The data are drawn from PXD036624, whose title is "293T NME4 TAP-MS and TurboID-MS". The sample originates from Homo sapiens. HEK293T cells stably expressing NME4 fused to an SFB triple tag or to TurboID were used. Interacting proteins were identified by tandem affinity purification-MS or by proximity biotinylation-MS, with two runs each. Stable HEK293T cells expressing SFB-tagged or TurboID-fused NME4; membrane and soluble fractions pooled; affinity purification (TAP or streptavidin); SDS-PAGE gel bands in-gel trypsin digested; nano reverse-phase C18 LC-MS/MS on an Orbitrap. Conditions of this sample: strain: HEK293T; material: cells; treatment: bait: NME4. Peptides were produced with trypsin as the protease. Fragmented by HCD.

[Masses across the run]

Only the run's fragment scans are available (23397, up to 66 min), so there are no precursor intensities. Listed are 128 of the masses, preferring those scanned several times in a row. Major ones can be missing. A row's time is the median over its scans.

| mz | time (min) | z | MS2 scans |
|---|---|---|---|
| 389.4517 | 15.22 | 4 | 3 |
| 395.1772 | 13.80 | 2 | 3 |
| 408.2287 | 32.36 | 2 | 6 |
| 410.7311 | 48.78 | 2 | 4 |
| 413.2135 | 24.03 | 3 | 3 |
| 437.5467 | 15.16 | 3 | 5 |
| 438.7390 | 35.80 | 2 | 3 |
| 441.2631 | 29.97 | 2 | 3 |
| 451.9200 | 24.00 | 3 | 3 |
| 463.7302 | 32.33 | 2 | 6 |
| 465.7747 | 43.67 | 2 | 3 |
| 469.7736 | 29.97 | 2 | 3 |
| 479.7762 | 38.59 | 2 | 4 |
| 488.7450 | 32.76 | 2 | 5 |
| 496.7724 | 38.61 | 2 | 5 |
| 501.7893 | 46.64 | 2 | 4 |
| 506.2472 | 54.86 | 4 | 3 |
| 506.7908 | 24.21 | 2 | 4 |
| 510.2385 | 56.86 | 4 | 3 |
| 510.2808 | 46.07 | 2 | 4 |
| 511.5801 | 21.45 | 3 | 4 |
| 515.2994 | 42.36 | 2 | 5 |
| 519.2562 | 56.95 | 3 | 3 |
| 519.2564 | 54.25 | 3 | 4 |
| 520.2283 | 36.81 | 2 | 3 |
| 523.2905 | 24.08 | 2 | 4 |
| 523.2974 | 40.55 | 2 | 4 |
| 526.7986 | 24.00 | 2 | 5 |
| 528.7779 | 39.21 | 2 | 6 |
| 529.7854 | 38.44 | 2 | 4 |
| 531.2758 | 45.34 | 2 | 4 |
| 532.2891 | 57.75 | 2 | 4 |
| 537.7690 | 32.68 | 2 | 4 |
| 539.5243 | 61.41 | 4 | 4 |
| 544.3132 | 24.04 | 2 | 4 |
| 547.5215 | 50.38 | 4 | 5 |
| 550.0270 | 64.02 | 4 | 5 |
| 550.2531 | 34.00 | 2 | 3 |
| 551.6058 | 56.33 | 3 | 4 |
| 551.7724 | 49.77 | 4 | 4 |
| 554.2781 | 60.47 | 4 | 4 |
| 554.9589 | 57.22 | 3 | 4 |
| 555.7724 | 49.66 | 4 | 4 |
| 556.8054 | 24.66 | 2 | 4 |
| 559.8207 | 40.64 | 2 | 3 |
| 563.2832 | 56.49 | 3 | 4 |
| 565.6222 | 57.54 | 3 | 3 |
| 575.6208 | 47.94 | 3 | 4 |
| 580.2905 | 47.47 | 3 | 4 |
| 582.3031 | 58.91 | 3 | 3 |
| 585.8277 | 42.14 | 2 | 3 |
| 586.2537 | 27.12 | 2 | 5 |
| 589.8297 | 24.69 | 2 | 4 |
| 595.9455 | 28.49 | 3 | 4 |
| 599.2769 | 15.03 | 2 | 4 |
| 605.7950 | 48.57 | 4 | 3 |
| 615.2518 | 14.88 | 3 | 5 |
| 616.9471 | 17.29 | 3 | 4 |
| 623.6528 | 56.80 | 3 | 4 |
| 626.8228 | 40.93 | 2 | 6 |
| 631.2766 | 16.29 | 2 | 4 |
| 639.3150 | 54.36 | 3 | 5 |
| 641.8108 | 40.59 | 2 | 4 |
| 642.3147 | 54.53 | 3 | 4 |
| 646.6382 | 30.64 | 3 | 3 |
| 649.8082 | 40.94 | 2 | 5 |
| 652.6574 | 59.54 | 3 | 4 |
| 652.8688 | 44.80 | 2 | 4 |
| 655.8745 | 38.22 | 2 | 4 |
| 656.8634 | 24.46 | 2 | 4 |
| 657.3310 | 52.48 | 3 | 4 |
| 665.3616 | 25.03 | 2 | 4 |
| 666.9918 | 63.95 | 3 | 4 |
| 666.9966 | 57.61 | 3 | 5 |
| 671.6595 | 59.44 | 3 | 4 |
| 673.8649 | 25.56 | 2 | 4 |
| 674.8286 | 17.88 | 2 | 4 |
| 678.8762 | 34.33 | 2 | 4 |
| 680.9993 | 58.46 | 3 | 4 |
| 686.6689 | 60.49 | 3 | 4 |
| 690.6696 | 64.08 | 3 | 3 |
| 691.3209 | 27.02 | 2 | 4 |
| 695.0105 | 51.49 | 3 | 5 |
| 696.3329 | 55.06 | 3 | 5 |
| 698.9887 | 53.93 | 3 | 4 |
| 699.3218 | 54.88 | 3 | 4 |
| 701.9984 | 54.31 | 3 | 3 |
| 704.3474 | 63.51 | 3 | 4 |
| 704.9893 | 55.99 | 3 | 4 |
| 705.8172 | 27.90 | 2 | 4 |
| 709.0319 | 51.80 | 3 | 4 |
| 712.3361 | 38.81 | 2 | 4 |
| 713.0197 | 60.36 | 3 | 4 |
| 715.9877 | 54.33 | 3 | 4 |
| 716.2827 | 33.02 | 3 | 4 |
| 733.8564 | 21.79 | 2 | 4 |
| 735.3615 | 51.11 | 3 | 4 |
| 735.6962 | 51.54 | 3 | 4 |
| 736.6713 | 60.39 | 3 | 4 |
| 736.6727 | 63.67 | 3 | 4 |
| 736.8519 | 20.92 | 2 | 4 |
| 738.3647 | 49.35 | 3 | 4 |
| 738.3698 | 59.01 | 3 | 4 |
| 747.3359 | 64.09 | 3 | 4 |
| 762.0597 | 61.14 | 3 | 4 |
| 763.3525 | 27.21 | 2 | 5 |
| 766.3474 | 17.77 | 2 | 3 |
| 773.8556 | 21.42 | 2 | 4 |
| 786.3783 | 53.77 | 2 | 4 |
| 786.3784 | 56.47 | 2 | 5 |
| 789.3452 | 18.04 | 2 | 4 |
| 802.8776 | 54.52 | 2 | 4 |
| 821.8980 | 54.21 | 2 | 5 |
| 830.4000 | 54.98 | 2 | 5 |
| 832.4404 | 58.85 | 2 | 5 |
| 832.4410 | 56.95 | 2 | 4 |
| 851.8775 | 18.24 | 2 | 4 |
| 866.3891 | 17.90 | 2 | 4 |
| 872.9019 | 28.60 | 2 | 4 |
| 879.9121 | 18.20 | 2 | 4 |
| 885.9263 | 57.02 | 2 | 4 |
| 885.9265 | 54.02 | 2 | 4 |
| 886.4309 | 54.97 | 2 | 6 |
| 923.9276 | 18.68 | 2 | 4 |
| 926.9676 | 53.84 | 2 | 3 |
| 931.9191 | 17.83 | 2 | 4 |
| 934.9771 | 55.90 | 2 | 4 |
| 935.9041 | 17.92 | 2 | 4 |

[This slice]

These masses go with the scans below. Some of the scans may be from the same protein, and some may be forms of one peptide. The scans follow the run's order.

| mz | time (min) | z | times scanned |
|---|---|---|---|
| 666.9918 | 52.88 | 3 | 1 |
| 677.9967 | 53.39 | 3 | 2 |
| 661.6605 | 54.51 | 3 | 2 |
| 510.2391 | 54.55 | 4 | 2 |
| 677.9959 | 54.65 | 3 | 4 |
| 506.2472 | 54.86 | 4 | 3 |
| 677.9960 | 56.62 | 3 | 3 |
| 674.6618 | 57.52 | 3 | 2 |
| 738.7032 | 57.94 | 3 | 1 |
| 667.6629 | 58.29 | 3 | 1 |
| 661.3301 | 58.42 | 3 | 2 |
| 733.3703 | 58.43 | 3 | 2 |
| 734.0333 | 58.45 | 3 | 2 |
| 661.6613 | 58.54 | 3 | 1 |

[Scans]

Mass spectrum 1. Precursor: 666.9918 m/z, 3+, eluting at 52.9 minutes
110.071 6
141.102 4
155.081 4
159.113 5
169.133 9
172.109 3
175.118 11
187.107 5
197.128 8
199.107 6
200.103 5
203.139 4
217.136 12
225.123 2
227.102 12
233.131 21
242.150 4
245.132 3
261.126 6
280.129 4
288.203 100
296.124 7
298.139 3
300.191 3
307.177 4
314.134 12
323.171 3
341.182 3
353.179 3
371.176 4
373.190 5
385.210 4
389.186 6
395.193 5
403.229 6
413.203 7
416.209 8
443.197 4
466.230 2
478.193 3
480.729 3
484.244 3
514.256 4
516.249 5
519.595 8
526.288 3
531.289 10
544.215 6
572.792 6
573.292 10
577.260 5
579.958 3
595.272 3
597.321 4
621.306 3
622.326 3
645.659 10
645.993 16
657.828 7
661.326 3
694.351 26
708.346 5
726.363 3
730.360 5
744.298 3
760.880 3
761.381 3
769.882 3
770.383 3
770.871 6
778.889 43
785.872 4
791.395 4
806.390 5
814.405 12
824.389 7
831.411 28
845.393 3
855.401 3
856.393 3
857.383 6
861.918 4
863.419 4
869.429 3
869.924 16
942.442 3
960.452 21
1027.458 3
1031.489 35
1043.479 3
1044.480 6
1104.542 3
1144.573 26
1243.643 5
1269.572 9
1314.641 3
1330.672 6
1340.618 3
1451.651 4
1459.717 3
First choice: M[+15.9949]LQ[-17.0265]APESVLAEHYQDLR
Confidence: more likely than not
Also possible: none close
Peaks accounted for:
288.203 y2
778.889 y13^2+
1031.489 y8
831.411 y6
1144.573 y9
694.351 y5
960.452 y7
233.131 a2
869.924 y15^2+
645.993 precursor-CH4SO^3+ iso1
227.102 int. PE
814.405 y14^2+
314.134 int. PES
175.118 y1
645.659 precursor-CH4SO^3+
531.289 y4
416.209 y6^2+
197.128 b2-CH4SO
413.203 int. PESV
296.124 int. PES-H2O
110.071 imm. H
572.792 y9^2+
403.229 y3
1330.672 y11
544.215 int. HYQD
199.107 int. PE-CO
261.126 b2
516.249 y8^2+
159.113 int. SV-CO
1243.643 y10
187.107 int. SV
730.360 y12^2+
791.395 b8-CH4SO
443.197 b4
280.129 int. Q[-17.0265]AP
597.321 int. PESVLA
514.256 y4-NH3
1451.651 b13-NH3
770.383 y13-H2O^2+ iso1
300.191 int. SVL
769.882 y13-H2O^2+
526.288 int. PESVL
622.326 y10^2+
856.393 b15^2+
1459.717 y12
298.139 int. APE
480.729 y7^2+
942.442 y7-H2O
225.123 int. LQ[-17.0265]

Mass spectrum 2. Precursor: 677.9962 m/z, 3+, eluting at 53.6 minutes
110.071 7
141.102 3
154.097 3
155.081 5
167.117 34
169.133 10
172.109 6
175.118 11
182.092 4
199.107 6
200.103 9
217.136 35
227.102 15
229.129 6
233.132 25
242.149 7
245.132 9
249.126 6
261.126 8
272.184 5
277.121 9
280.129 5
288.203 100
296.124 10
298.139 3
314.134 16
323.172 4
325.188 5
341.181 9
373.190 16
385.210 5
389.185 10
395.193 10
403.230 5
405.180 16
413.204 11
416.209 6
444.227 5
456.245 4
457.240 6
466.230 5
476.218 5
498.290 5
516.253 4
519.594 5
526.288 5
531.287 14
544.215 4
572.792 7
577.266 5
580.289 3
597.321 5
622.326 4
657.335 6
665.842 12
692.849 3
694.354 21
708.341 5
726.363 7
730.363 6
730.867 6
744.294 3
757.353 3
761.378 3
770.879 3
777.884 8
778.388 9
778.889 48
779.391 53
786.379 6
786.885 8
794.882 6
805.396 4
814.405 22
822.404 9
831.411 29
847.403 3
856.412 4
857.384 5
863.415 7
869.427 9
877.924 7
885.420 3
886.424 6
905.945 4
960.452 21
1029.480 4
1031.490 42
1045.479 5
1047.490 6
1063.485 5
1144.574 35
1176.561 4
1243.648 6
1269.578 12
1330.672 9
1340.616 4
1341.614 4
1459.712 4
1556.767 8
First choice: M[+31.9898]LQAPESVLAEHYQDLR
Confidence: highly likely
Also possible: none close
Peaks accounted for:
288.203 y2
779.391 y13^2+ iso1
778.889 y13^2+
1031.490 y8
1144.574 y9
831.411 y6
814.405 y14^2+
694.354 y5
960.452 y7
314.134 int. PES
405.180 b3
227.102 int. PE
531.287 y4
665.842 y11^2+
413.204 int. PESV
175.118 y1
296.124 int. PES-H2O
200.103 int. QA
277.121 b2
1330.672 y11
869.427 y15-H2O^2+
1556.767 y13
242.149 int. LQ
110.071 imm. H
572.792 y9^2+
1243.648 y10
172.109 int. QA-CO
730.867 y12^2+ iso1
199.107 int. PE-CO
416.209 y6^2+
730.363 y12^2+
249.126 a2
526.288 int. PESVL
597.321 int. PESVLA
280.129 int. APE-H2O
403.230 y3
476.218 b4
1459.712 y12
544.215 int. HYQD
805.396 y14-H2O^2+
622.326 y10^2+
516.253 y8^2+
298.139 int. APE

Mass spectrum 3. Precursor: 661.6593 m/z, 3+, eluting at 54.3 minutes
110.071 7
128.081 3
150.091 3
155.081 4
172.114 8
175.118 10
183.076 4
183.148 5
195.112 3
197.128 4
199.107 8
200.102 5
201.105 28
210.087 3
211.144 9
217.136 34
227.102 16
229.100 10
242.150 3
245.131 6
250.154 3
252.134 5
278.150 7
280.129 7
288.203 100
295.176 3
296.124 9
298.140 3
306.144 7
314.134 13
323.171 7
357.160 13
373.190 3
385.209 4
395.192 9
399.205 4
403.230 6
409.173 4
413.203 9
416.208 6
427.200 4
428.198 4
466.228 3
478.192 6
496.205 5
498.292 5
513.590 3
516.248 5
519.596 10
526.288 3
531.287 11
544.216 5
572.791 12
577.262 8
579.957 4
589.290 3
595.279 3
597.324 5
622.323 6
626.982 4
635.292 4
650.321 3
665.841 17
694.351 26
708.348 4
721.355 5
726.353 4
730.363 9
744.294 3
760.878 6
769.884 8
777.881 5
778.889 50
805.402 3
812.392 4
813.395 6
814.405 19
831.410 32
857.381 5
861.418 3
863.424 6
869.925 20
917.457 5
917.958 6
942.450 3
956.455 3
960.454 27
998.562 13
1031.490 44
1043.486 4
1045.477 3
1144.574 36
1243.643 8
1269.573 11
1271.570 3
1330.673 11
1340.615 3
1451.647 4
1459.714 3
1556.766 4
Compared with scan 2, this peptide measures about 49.01 Da lighter. The peaks in common include scan 2's y10^2+, y11, y11^2+, y12, y12^2+, y13, y13^2+ and y14^2+. Shifted by that mass: scan 2's b4 to 427.200.
First choice: MLQ[-17.0265]APESVLAEHYQDLR
Confidence: more likely than not
Also possible: none close
Peaks accounted for:
288.203 y2
778.889 y13^2+
1031.490 y8
1144.574 y9
217.136 a2
831.410 y6
960.454 y7
694.351 y5
869.925 y15^2+
814.405 y14^2+
665.841 y11^2+
227.102 int. PE
314.134 int. PES
572.791 y9^2+
531.287 y4
1330.673 y11
175.118 y1
413.203 int. PESV
730.363 y12^2+
296.124 int. PES-H2O
199.107 int. PE-CO
769.884 y13-H2O^2+
1243.643 y10
110.071 imm. H
280.129 int. Q[-17.0265]AP
245.131 b2
917.958 y16-NH3^2+
403.230 y3
622.323 y10^2+
813.395 y6-H2O
416.208 y6^2+
597.324 int. PESVLA
917.457 y16-H2O^2+
544.216 int. HYQD
721.355 y12-H2O^2+
516.248 y8^2+
1556.766 y13
183.076 int. Q[-17.0265]A
155.081 int. Q[-17.0265]A-CO
635.292 b6-H2O
427.200 b4
399.205 a4
409.173 int. Q[-17.0265]APE
1459.714 y12
526.288 int. PESVL
942.450 y7-H2O
298.140 int. APE
805.402 y14-H2O^2+

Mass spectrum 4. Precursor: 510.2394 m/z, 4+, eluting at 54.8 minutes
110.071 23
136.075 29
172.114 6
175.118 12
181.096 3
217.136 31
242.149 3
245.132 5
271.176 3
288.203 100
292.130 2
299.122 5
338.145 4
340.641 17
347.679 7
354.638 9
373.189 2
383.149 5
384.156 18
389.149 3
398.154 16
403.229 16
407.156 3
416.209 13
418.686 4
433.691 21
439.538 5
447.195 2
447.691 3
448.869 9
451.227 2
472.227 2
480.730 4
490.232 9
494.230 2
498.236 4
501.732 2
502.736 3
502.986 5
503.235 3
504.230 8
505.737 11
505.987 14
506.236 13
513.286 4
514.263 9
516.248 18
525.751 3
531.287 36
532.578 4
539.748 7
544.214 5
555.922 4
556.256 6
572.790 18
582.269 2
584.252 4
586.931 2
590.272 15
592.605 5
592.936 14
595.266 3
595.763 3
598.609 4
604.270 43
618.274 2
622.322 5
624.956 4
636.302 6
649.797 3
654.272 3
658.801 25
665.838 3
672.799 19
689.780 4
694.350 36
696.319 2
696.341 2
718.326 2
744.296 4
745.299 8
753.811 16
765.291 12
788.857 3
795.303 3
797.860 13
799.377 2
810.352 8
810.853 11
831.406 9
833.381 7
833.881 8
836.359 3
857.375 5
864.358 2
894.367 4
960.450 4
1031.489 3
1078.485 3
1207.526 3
Against scan 2, this peptide measures about 5.96 Da heavier. Recurring here: that scan's y6, y6^2+, y7, y8, y8^2+, y9^2+, y10^2+ and y11^2+.
First choice: MLQAPESVLAEHYQDLR + a calcium ion in place of two protons (+37.947 Da) (site open)
Confidence: highly likely
Also possible: none close
Peaks accounted for:
288.203 y2
531.287 y4
694.350 y5
217.136 a2
136.075 imm. Y
110.071 imm. H
672.799 b12^2+
516.248 y8^2+
572.790 y9^2+
403.229 y3
505.987 precursor-NH3^4+
797.860 y13^2+
506.236 precursor-NH3^4+ iso1
416.209 y6^2+
175.118 y1
505.737 precursor-H2O^4+
831.406 y6
514.263 y4-NH3
833.881 y14^2+ iso1
833.381 y14^2+
347.679 y5^2+
556.256 y14^3+ iso1
636.302 y16^3+
622.322 y10^2+
544.214 int. HYQD
245.132 b2
338.145 int. AEH
894.367 b8
480.730 y7^2+
555.922 y14^3+
960.450 y7
598.609 y15^3+
242.149 int. LQ
665.838 y11^2+
1031.489 y8
1207.526 b11
1078.485 b10
407.156 int. YQD
788.857 y13-H2O^2+
795.303 b7
271.176 y2-NH3
292.130 int. YQ
373.189 b3
451.227 int. LAEH

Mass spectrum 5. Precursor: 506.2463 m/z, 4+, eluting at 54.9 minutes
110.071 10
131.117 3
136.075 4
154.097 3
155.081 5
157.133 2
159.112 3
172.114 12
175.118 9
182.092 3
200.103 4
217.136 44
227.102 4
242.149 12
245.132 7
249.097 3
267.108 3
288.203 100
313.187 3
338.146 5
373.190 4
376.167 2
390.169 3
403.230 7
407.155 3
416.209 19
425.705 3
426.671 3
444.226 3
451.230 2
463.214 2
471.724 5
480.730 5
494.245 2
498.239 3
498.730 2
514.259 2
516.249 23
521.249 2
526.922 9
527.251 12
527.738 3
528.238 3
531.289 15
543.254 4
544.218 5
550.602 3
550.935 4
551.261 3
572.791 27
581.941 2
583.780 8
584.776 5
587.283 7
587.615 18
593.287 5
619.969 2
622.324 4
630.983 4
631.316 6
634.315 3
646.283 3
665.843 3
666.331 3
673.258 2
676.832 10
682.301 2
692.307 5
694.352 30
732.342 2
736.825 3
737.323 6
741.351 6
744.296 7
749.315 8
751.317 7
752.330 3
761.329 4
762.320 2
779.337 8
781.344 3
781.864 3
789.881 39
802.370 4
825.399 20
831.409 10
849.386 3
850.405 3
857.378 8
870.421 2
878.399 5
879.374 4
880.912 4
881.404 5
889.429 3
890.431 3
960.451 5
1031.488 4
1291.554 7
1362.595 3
Against scan 2, the neutral mass is about 10.01 Da lighter. The peaks in common include that scan's y6, y6^2+, y7, y8, y8^2+, y9^2+, y10^2+ and y11^2+.
First choice: MLQAPESVLAEHYQDLR, carrying a sodium ion in place of a proton (+21.982 Da) at an undetermined site
Confidence: highly likely
Also possible: none close
Peaks accounted for:
288.203 y2
217.136 a2
789.881 y13^2+
694.352 y5
572.791 y9^2+
516.249 y8^2+
825.399 y14^2+
416.209 y6^2+
531.289 y4
242.149 int. LQ
831.409 y6
110.071 imm. H
175.118 y1
526.922 y13^3+
779.337 b7
245.132 b2
403.230 y3
631.316 y16^3+ iso1
741.351 y12^2+
471.724 y7-H2O^2+
878.399 b8
593.287 y15^3+
960.451 y7
480.730 y7^2+
338.146 int. AEH
692.307 b6
544.218 int. HYQD
200.103 int. QA
630.983 y16^3+
1031.488 y8
136.075 imm. Y
373.190 b3
761.329 b7-H2O
550.935 y14^3+ iso1
880.912 y15-NH3^2+
622.324 y10^2+
665.843 y11^2+
313.187 int. LQA
444.226 b4
267.108 int. EH
249.097 int. EH-H2O
550.602 y14^3+
889.429 y15^2+
407.155 int. YQD
850.405 a8
732.342 y12-H2O^2+
514.259 y4-NH3
451.230 int. LAEH

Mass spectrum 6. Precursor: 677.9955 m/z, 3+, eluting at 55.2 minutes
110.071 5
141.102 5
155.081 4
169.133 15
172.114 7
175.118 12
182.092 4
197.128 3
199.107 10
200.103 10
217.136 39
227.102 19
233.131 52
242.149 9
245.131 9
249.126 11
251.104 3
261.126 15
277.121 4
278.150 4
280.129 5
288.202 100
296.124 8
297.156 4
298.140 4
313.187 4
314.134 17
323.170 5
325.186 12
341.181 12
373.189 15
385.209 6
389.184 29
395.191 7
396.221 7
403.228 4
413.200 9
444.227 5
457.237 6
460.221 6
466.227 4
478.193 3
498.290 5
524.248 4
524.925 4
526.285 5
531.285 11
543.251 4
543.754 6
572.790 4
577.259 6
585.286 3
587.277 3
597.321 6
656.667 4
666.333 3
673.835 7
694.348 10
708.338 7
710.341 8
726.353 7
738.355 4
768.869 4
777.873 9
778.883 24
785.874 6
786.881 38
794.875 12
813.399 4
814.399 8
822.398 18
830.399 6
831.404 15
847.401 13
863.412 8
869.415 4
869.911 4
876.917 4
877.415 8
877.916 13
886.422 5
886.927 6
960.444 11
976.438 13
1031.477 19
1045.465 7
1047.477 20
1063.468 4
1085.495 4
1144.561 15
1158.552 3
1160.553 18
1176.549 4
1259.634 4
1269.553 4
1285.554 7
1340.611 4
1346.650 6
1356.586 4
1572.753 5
First choice: unknown

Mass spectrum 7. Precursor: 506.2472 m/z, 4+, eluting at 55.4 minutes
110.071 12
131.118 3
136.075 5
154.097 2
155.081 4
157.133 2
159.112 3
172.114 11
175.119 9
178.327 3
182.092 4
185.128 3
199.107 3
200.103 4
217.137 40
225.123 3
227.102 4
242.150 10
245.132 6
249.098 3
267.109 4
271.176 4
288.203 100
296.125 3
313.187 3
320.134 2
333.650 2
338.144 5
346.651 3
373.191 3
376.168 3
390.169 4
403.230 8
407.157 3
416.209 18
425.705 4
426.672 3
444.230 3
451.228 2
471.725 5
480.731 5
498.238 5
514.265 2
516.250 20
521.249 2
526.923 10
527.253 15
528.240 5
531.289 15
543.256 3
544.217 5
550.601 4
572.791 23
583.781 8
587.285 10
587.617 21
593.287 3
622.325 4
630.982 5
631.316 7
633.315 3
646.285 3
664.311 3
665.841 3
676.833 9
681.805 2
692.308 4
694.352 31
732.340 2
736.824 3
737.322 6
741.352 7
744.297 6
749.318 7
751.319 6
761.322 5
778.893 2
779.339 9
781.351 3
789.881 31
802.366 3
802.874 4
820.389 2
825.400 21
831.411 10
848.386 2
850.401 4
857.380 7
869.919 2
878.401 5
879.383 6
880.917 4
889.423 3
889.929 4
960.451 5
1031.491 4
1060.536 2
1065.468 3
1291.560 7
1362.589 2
Same precursor as scan 5. Shared peaks include that scan's y12^2+, y13^2+, y13^3+, y14^2+, y14^3+, y15^2+, y15^3+ and y16^3+.
First choice: MLQAPESVLAEHYQDLR, carrying a sodium ion in place of a proton (+21.982 Da) at an undetermined site
Confidence: highly likely
Also possible: none close
Peaks accounted for:
288.203 y2
217.137 a2
694.352 y5
789.881 y13^2+
572.791 y9^2+
825.400 y14^2+
516.250 y8^2+
416.209 y6^2+
531.289 y4
527.253 y13^3+ iso1
110.071 imm. H
242.150 int. LQ
831.411 y6
526.923 y13^3+
779.339 b7
175.119 y1
403.230 y3
741.352 y12^2+
631.316 y16^3+ iso1
245.132 b2
136.075 imm. Y
338.144 int. AEH
630.982 y16^3+
471.725 y7-H2O^2+
761.322 b7-H2O
960.451 y7
544.217 int. HYQD
480.731 y7^2+
878.401 b8
622.325 y10^2+
692.308 b6
200.103 int. QA
889.929 y15^2+ iso1
550.601 y14^3+
267.109 int. EH
880.917 y15-NH3^2+
271.176 y2-NH3
1031.491 y8
373.191 b3
407.157 int. YQD
313.187 int. LQA
593.287 y15^3+
665.841 y11^2+
889.423 y15^2+
444.230 b4
249.098 int. EH-H2O
185.128 int. LA
664.311 a6
514.265 y4-NH3
451.228 int. LAEH
320.134 int. AEH-H2O
157.133 int. LA-CO

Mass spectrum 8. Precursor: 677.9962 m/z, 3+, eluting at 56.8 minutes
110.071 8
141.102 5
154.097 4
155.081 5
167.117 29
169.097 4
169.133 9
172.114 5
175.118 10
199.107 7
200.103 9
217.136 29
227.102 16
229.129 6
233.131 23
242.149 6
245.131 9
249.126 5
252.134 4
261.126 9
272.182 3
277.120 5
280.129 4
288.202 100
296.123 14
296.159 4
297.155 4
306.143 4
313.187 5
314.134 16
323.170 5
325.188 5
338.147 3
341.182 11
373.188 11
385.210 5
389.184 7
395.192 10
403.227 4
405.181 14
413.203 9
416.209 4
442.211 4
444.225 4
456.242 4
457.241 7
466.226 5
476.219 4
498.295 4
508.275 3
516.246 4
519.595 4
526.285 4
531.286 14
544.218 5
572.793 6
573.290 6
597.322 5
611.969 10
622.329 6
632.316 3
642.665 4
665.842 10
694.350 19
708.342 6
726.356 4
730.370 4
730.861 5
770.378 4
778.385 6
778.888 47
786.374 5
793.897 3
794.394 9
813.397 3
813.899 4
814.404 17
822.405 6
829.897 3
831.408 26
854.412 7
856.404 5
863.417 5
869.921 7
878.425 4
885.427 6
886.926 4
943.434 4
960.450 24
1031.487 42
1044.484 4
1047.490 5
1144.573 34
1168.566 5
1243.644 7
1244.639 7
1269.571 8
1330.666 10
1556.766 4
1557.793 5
Same precursor as scan 2, but 3 min later. The peaks in common include scan 2's y10, y10^2+, y11, y11^2+, y12^2+, y13, y13^2+ and y14^2+.
First choice: M[+31.9898]LQAPESVLAEHYQDLR
Confidence: highly likely
Also possible: none close
Peaks accounted for:
288.202 y2
778.888 y13^2+
1031.487 y8
1144.573 y9
831.408 y6
960.450 y7
694.350 y5
814.404 y14^2+
227.102 int. PE
314.134 int. PES
405.181 b3
531.286 y4
296.123 int. PES-H2O
1330.666 y11
665.842 y11^2+
175.118 y1
413.203 int. PESV
200.103 int. QA
110.071 imm. H
199.107 int. PE-CO
869.921 y15-NH3^2+
1244.639 y10 iso1
1243.644 y10
242.149 int. LQ
573.290 y9^2+ iso1
572.793 y9^2+
622.329 y10^2+
313.187 int. LQA
249.126 a2
597.322 int. PESVLA
141.102 int. AP-CO
277.120 b2
416.209 y6^2+
770.378 y13-NH3^2+
730.370 y12^2+
878.425 y15^2+
516.246 y8^2+
297.155 int. QAP
169.097 int. AP
526.285 int. PESVL
943.434 y7-NH3
1556.766 y13
403.227 y3
476.219 b4
813.397 y6-H2O
338.147 int. AEH

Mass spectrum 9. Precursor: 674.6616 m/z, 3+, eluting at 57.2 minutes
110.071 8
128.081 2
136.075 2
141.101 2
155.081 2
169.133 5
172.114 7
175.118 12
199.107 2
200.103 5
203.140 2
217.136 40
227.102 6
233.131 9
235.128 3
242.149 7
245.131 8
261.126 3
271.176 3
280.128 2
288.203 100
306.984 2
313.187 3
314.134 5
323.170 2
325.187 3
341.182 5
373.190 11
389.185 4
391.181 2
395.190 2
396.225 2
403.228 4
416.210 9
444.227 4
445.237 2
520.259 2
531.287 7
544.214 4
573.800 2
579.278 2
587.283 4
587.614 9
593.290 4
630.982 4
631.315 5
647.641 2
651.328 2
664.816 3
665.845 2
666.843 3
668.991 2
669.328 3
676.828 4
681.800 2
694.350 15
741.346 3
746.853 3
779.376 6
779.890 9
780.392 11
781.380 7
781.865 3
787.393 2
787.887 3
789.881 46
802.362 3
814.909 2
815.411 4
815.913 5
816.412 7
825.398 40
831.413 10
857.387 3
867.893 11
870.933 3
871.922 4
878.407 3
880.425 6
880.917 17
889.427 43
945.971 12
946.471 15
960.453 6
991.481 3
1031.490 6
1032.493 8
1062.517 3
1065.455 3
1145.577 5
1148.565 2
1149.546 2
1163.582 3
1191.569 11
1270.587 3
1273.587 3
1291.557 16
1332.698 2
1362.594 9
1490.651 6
Same neutral mass as scan 7, at another charge, but 2 min later. Shared peaks include scan 7's y8, y11^2+, y12^2+, y13^2+, y14^2+, y15^2+, y15^3+ and y16^3+.
First choice: MLQAPESVLAEHYQDLR, carrying a sodium ion in place of a proton (+21.982 Da) at an undetermined site
Confidence: highly likely
Also possible: none close
Peaks accounted for:
288.203 y2
789.881 y13^2+
889.427 y15^2+
217.136 a2
825.398 y14^2+
880.917 y15-NH3^2+
946.471 y16^2+ iso1
694.350 y5
175.118 y1
945.971 y16^2+
1191.569 b11
373.190 b3
867.893 b15^2+
831.413 y6
416.210 y6^2+
245.131 b2
110.071 imm. H
531.287 y4
242.149 int. LQ
960.453 y7
880.425 y15-H2O^2+
1031.490 y8
631.315 y16^3+ iso1
200.103 int. QA
544.214 int. HYQD
444.227 b4
403.228 y3
630.982 y16^3+
593.290 y15^3+
271.176 y2-NH3
313.187 int. LQA
669.328 precursor-NH3^3+ iso1
991.481 b9
1062.517 b10
664.816 b12^2+
878.407 b8
741.346 y12^2+
668.991 precursor-NH3^3+
665.845 y11^2+
136.075 imm. Y

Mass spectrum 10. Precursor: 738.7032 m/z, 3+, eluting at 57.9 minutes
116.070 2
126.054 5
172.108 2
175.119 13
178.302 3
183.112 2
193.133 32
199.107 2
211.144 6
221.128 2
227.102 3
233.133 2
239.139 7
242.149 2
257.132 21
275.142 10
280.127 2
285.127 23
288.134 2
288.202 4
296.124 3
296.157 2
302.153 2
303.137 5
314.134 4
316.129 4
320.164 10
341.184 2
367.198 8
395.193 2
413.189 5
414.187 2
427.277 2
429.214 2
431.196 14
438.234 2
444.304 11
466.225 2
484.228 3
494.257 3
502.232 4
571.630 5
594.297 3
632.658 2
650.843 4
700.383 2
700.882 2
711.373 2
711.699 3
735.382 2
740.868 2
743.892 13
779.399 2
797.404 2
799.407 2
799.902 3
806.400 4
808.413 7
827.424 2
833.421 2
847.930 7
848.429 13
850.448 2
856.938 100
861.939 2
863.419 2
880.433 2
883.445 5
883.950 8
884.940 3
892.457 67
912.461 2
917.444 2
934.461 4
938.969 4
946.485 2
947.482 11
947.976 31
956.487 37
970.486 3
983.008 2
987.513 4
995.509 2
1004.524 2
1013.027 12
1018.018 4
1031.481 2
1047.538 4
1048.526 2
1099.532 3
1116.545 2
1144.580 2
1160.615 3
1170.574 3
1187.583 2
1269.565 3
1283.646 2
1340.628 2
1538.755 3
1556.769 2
First choice: [+42.0106]-M[+15.9949]LQAPESVLAEHYQDLRR
Confidence: highly likely
Also possible: none close
Peaks accounted for:
856.938 y14^2+
892.457 y15^2+
956.487 y16^2+
947.976 y16-NH3^2+
285.127 b2-H2O
431.196 b3
848.429 y14-NH3^2+
743.892 y12^2+
175.119 y1
1013.027 y17^2+
444.304 y3
947.482 y16-H2O^2+
275.142 a2
367.198 b3-CH4SO
883.950 y15-NH3^2+
239.139 b2-CH4SO
847.930 y14-H2O^2+
808.413 y13^2+
303.137 b2
413.189 b3-H2O
883.445 y15-H2O^2+
502.232 b4
650.843 y10^2+
987.513 y7
314.134 int. PES
227.102 int. PE
296.124 int. PES-H2O
970.486 y7-NH3
494.257 y7^2+
1170.574 y9-NH3
594.297 y9^2+
799.902 y13-NH3^2+
1099.532 y8-NH3
484.228 b4-H2O
1283.646 y10-NH3
833.421 y6-NH3
242.149 int. LQ
700.882 y11^2+ iso1
1116.545 y8
735.382 y12-NH3^2+
427.277 y3-NH3
438.234 b4-CH4SO
850.448 y6
700.383 y11^2+
799.407 y13-H2O^2+
1004.524 y17-NH3^2+
199.107 int. PE-CO
1187.583 y9

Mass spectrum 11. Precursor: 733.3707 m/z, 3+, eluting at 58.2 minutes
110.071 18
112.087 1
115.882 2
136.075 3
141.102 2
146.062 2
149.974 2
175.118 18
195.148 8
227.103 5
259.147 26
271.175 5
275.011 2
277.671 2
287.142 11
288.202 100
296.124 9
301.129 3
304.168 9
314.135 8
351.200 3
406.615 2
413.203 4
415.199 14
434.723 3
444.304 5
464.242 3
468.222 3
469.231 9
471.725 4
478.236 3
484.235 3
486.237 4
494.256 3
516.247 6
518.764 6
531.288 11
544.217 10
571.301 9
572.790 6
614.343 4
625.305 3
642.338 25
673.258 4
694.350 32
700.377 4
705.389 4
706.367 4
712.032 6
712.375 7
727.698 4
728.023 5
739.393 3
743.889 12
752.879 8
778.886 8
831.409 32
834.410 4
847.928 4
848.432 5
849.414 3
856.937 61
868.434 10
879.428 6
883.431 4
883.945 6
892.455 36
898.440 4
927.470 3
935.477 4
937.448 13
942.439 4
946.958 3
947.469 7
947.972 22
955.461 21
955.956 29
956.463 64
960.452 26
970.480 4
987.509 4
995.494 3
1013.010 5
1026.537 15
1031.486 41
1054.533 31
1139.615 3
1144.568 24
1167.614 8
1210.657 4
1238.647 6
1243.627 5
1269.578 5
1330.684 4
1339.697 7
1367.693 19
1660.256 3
Relative to scan 10, the neutral mass is about 16.00 Da lighter. Shared peaks include that scan's y1, y3, y7, y7^2+, y11^2+, y12^2+, y14^2+ and y15^2+. Moved by the same mass: that scan's b2 to 287.142, b3 to 415.199, b4 to 486.237.
First choice: [+42.0106]-MLQAPESVLAEHYQDLRR
Confidence: more likely than not
Also possible: none close
Peaks accounted for:
856.937 y14^2+
892.455 y15^2+
259.147 a2
947.972 y16-NH3^2+
110.071 imm. H
175.118 y1
415.199 b3
743.889 y12^2+
287.142 b2
544.217 int. HYQD
296.124 int. PES-H2O
314.135 int. PES
883.945 y15-NH3^2+
444.304 y3
848.432 y14-NH3^2+
413.203 int. PESV
700.377 y11^2+
486.237 b4
847.928 y14-H2O^2+
970.480 y7-NH3
727.698 precursor-NH3^3+
898.440 b8
987.509 y7
468.222 b4-H2O
136.075 imm. Y
494.256 y7^2+
146.062 a1
112.087 imm. R-NH3

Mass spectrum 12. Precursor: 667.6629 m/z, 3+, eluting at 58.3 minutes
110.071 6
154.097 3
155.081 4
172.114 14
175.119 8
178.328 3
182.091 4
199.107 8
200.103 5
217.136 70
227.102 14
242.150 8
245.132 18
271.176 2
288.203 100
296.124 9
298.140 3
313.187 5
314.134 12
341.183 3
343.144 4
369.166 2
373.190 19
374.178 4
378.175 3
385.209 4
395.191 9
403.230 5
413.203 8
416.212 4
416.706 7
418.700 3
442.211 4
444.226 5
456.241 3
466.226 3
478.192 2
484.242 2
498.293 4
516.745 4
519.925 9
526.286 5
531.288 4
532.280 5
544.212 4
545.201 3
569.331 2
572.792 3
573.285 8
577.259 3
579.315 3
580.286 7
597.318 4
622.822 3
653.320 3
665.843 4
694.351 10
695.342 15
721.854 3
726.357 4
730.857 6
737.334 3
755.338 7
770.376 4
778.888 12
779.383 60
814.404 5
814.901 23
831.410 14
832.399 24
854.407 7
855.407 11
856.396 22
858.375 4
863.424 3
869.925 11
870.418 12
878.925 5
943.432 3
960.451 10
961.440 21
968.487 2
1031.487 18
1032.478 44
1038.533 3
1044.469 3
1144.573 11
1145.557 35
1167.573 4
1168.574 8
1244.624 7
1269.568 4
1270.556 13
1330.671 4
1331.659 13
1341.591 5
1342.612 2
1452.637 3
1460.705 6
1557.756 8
Compared with scan 5, this peptide measures about 20.99 Da lighter. Recurring here: that scan's b2, b3, b4, y1, y2 and y3. Shifted by that mass, divided by the ion's charge: scan 5's y12^2+ to 730.857, y13^2+ to 779.383, y14^2+ to 814.901, y15^2+ to 878.925.
First choice: MLQAPESVLAEHYQ[+0.9840]DLR
Confidence: highly likely
Also possible: none close
Peaks accounted for:
288.203 y2
217.136 a2
779.383 y13^2+
1032.478 y8
1145.557 y9
832.399 y6
814.901 y14^2+
961.440 y7
373.190 b3
245.132 b2
695.342 y5
227.102 int. PE
1331.659 y11
314.134 int. PES
870.418 y15-NH3^2+
869.925 y15-H2O^2+
296.124 int. PES-H2O
242.150 int. LQ
175.119 y1
1557.756 y13
573.285 y9^2+
199.107 int. PE-CO
413.203 int. PESV
1244.624 y10
416.706 y6^2+
1460.705 y12
110.071 imm. H
730.857 y12^2+
200.103 int. QA
878.925 y15^2+
403.230 y3
444.226 b4
526.286 int. PESVL
532.280 y4
313.187 int. LQA
770.376 y13-H2O^2+
726.357 b13-H2O^2+
516.745 y8^2+
298.140 int. APE
622.822 y10^2+
545.201 int. HYQ[+0.9840]D
721.854 y12-H2O^2+
943.432 y7-H2O
271.176 y2-NH3

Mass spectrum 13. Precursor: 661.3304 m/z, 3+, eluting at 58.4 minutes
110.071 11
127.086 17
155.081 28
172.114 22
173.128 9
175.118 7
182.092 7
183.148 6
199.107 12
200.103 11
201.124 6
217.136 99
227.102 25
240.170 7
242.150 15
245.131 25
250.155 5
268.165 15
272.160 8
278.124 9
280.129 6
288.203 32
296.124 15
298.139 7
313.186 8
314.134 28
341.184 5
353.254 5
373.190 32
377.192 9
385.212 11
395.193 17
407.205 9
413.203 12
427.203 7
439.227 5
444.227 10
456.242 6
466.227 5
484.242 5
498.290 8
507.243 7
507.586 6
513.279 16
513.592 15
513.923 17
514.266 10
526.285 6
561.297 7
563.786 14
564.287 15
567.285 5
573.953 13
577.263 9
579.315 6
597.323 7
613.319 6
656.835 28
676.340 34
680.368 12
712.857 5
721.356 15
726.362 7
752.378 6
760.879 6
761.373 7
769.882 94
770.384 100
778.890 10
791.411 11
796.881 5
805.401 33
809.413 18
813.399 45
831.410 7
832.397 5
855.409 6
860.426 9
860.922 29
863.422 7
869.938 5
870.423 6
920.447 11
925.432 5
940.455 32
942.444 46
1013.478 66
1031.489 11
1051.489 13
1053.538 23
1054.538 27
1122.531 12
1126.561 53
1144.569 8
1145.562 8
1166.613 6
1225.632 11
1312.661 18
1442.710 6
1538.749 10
First choice: unknown

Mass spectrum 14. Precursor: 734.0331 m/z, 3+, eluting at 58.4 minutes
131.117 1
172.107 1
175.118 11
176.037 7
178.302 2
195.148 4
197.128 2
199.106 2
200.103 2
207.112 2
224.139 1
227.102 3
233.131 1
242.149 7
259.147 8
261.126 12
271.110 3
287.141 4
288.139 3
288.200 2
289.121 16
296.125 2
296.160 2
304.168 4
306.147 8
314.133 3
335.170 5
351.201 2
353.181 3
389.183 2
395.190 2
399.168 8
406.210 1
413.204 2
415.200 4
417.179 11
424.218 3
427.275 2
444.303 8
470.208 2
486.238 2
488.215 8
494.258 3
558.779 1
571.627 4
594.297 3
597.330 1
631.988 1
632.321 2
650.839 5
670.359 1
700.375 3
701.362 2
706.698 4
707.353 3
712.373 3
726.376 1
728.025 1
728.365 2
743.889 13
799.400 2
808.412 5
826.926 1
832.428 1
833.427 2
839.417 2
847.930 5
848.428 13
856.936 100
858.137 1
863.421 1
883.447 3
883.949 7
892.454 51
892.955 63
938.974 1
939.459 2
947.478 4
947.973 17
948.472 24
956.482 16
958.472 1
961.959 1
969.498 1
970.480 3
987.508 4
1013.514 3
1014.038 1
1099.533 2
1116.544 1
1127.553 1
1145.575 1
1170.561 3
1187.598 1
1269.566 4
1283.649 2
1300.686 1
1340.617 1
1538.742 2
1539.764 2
Compared with scan 10, the neutral mass is about 14.01 Da lighter. Shared peaks include scan 10's y9^2+, y10^2+, y11^2+, y12^2+, y13^2+, y14^2+, y15^2+ and y16^2+. Moved by the same mass: that scan's b2 to 289.121, b3 to 417.179, b4 to 488.215.
First choice: [+27.9949]-M[+15.9949]LQAPESVLAEHYQDLRR
Confidence: highly likely
Also possible: none close
Peaks accounted for:
856.936 y14^2+
892.955 y15^2+ iso1
892.454 y15^2+
948.472 y16-NH3^2+ iso1
947.973 y16-NH3^2+
956.482 y16^2+
289.121 b2
743.889 y12^2+
848.428 y14-NH3^2+
261.126 a2
175.118 y1
417.179 b3
444.303 y3
399.168 b3-H2O
488.215 b4
242.149 int. LQ
176.037 b1
883.949 y15-NH3^2+
808.412 y13^2+
650.839 y10^2+
847.930 y14-H2O^2+
947.478 y16-H2O^2+
987.508 y7
970.480 y7-NH3
424.218 b4-CH4SO
494.258 y7^2+
883.447 y15-H2O^2+
271.110 b2-H2O
594.297 y9^2+
1170.561 y9-NH3
353.181 b3-CH4SO
227.102 int. PE
314.133 int. PES
700.375 y11^2+
427.275 y3-NH3
1283.649 y10-NH3
199.106 int. PE-CO
799.400 y13-H2O^2+
389.183 a3
728.365 precursor-H2O^3+ iso1
1099.533 y8-NH3
200.103 int. QA
413.204 int. PESV
470.208 b4-H2O
833.427 y6-NH3
296.125 int. PES-H2O
969.498 y7-H2O
558.779 y8^2+
670.359 y5-NH3
1187.598 y9
172.107 int. QA-CO
728.025 precursor-H2O^3+
1116.544 y8

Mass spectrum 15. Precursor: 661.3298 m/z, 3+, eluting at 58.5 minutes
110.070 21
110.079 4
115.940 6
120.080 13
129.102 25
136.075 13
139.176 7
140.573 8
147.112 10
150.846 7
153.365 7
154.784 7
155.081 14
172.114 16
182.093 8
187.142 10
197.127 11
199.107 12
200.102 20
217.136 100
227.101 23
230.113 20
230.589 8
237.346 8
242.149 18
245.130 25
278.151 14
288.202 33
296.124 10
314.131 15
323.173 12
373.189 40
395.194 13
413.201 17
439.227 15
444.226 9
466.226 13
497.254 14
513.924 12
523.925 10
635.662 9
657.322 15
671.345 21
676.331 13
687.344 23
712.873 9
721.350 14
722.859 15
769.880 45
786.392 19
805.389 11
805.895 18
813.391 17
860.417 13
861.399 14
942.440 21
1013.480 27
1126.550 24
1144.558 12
Against scan 12, the neutral mass is about 19.00 Da lighter. The peaks in common include that scan's b2, b3, b4 and y2. Shifted by that mass: that scan's y5 to 676.331, y6 to 813.391, y7 to 942.440, y8 to 1013.480, y9 to 1126.550.
First choice: MLQAPESVLAEHYQD[-18.0106]LR
Confidence: highly likely
Also possible: none close
Peaks accounted for:
217.136 a2
769.880 y13^2+
373.189 b3
288.202 y2
1013.480 y8
245.130 b2
1126.550 y9
227.101 int. PE
110.070 imm. H
942.440 y7
200.102 int. QA
242.149 int. LQ
805.895 y14^2+ iso1
413.201 int. PESV
813.391 y6
314.131 int. PES
721.350 y12^2+
860.417 y15-H2O^2+
676.331 y5
136.075 imm. Y
199.107 int. PE-CO
805.389 y14^2+
296.124 int. PES-H2O
444.226 b4

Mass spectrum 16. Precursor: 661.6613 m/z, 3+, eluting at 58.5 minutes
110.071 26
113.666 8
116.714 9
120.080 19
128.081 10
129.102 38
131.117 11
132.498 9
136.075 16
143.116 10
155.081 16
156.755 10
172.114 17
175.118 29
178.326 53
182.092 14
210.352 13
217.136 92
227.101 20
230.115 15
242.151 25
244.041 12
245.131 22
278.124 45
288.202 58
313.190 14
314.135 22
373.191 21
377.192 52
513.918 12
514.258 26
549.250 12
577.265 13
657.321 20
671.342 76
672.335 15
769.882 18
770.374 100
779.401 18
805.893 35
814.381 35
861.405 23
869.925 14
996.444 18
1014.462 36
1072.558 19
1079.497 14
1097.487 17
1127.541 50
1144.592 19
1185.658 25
Against scan 15, this peptide measures about 0.99 Da heavier. Shared peaks include scan 15's b2, b3 and y2. Shifted by that mass, divided by the ion's charge: that scan's y6 to 814.381, y8 to 1014.462, y9 to 1127.541, y13^2+ to 770.374, y14^2+ to 805.893.
First choice: MLQAPESVLAEHYQ[-17.0265]DLR
Confidence: more likely than not
Also possible: none close
Peaks accounted for:
770.374 y13^2+
217.136 a2
288.202 y2
1127.541 y9
1014.462 y8
805.893 y14^2+
814.381 y6
175.118 y1
110.071 imm. H
514.258 y4
242.151 int. LQ
861.405 y15-NH3^2+
245.131 b2
314.135 int. PES
373.191 b3
227.101 int. PE
657.321 y11^2+
996.444 y8-H2O
136.075 imm. Y
869.925 y15^2+

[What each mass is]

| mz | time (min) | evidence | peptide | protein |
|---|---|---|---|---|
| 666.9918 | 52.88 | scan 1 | M[+15.9949]LQ[-17.0265]APESVLAEHYQDLR (uncertain) | NME4, if the peptide is right |
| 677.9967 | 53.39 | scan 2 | M[+31.9898]LQAPESVLAEHYQDLR | NME4 |
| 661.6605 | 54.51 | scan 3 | MLQ[-17.0265]APESVLAEHYQDLR (uncertain) | NME4, if the peptide is right |
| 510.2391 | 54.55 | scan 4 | MLQAPESVLAEHYQDLR + a calcium ion in place of two protons (+37.947 Da) (site open) | NME4 |
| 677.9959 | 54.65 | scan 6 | unassigned | - |
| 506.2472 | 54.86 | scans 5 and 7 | MLQAPESVLAEHYQDLR plus a sodium ion in place of a proton (+21.982 Da), site not determined | NME4 |
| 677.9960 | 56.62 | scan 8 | M[+31.9898]LQAPESVLAEHYQDLR | NME4 |
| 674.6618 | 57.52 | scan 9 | MLQAPESVLAEHYQDLR, carrying a sodium ion in place of a proton (+21.982 Da) at an undetermined site | NME4 |
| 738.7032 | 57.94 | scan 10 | [+42.0106]-M[+15.9949]LQAPESVLAEHYQDLRR | NME4 |
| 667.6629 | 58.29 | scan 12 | MLQAPESVLAEHYQ[+0.9840]DLR | NME4 |
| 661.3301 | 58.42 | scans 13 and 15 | MLQAPESVLAEHYQD[-18.0106]LR | NME4 |
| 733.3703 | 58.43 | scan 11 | [+42.0106]-MLQAPESVLAEHYQDLRR (uncertain) | NME4, if the peptide is right |
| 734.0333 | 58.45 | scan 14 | [+27.9949]-M[+15.9949]LQAPESVLAEHYQDLRR | NME4 |
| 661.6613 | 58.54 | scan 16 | MLQAPESVLAEHYQ[-17.0265]DLR (uncertain) | NME4, if the peptide is right |

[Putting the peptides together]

- Scans 2, 4, 5, 7, 8, 9, 10, 12, 14 and 15: 2 peptides of Nucleoside diphosphate kinase, mitochondrial (NME4, O00746). These scans cover residues 73-90 of its 187 residues. Scans 1, 3, 11 and 16 may belong here too.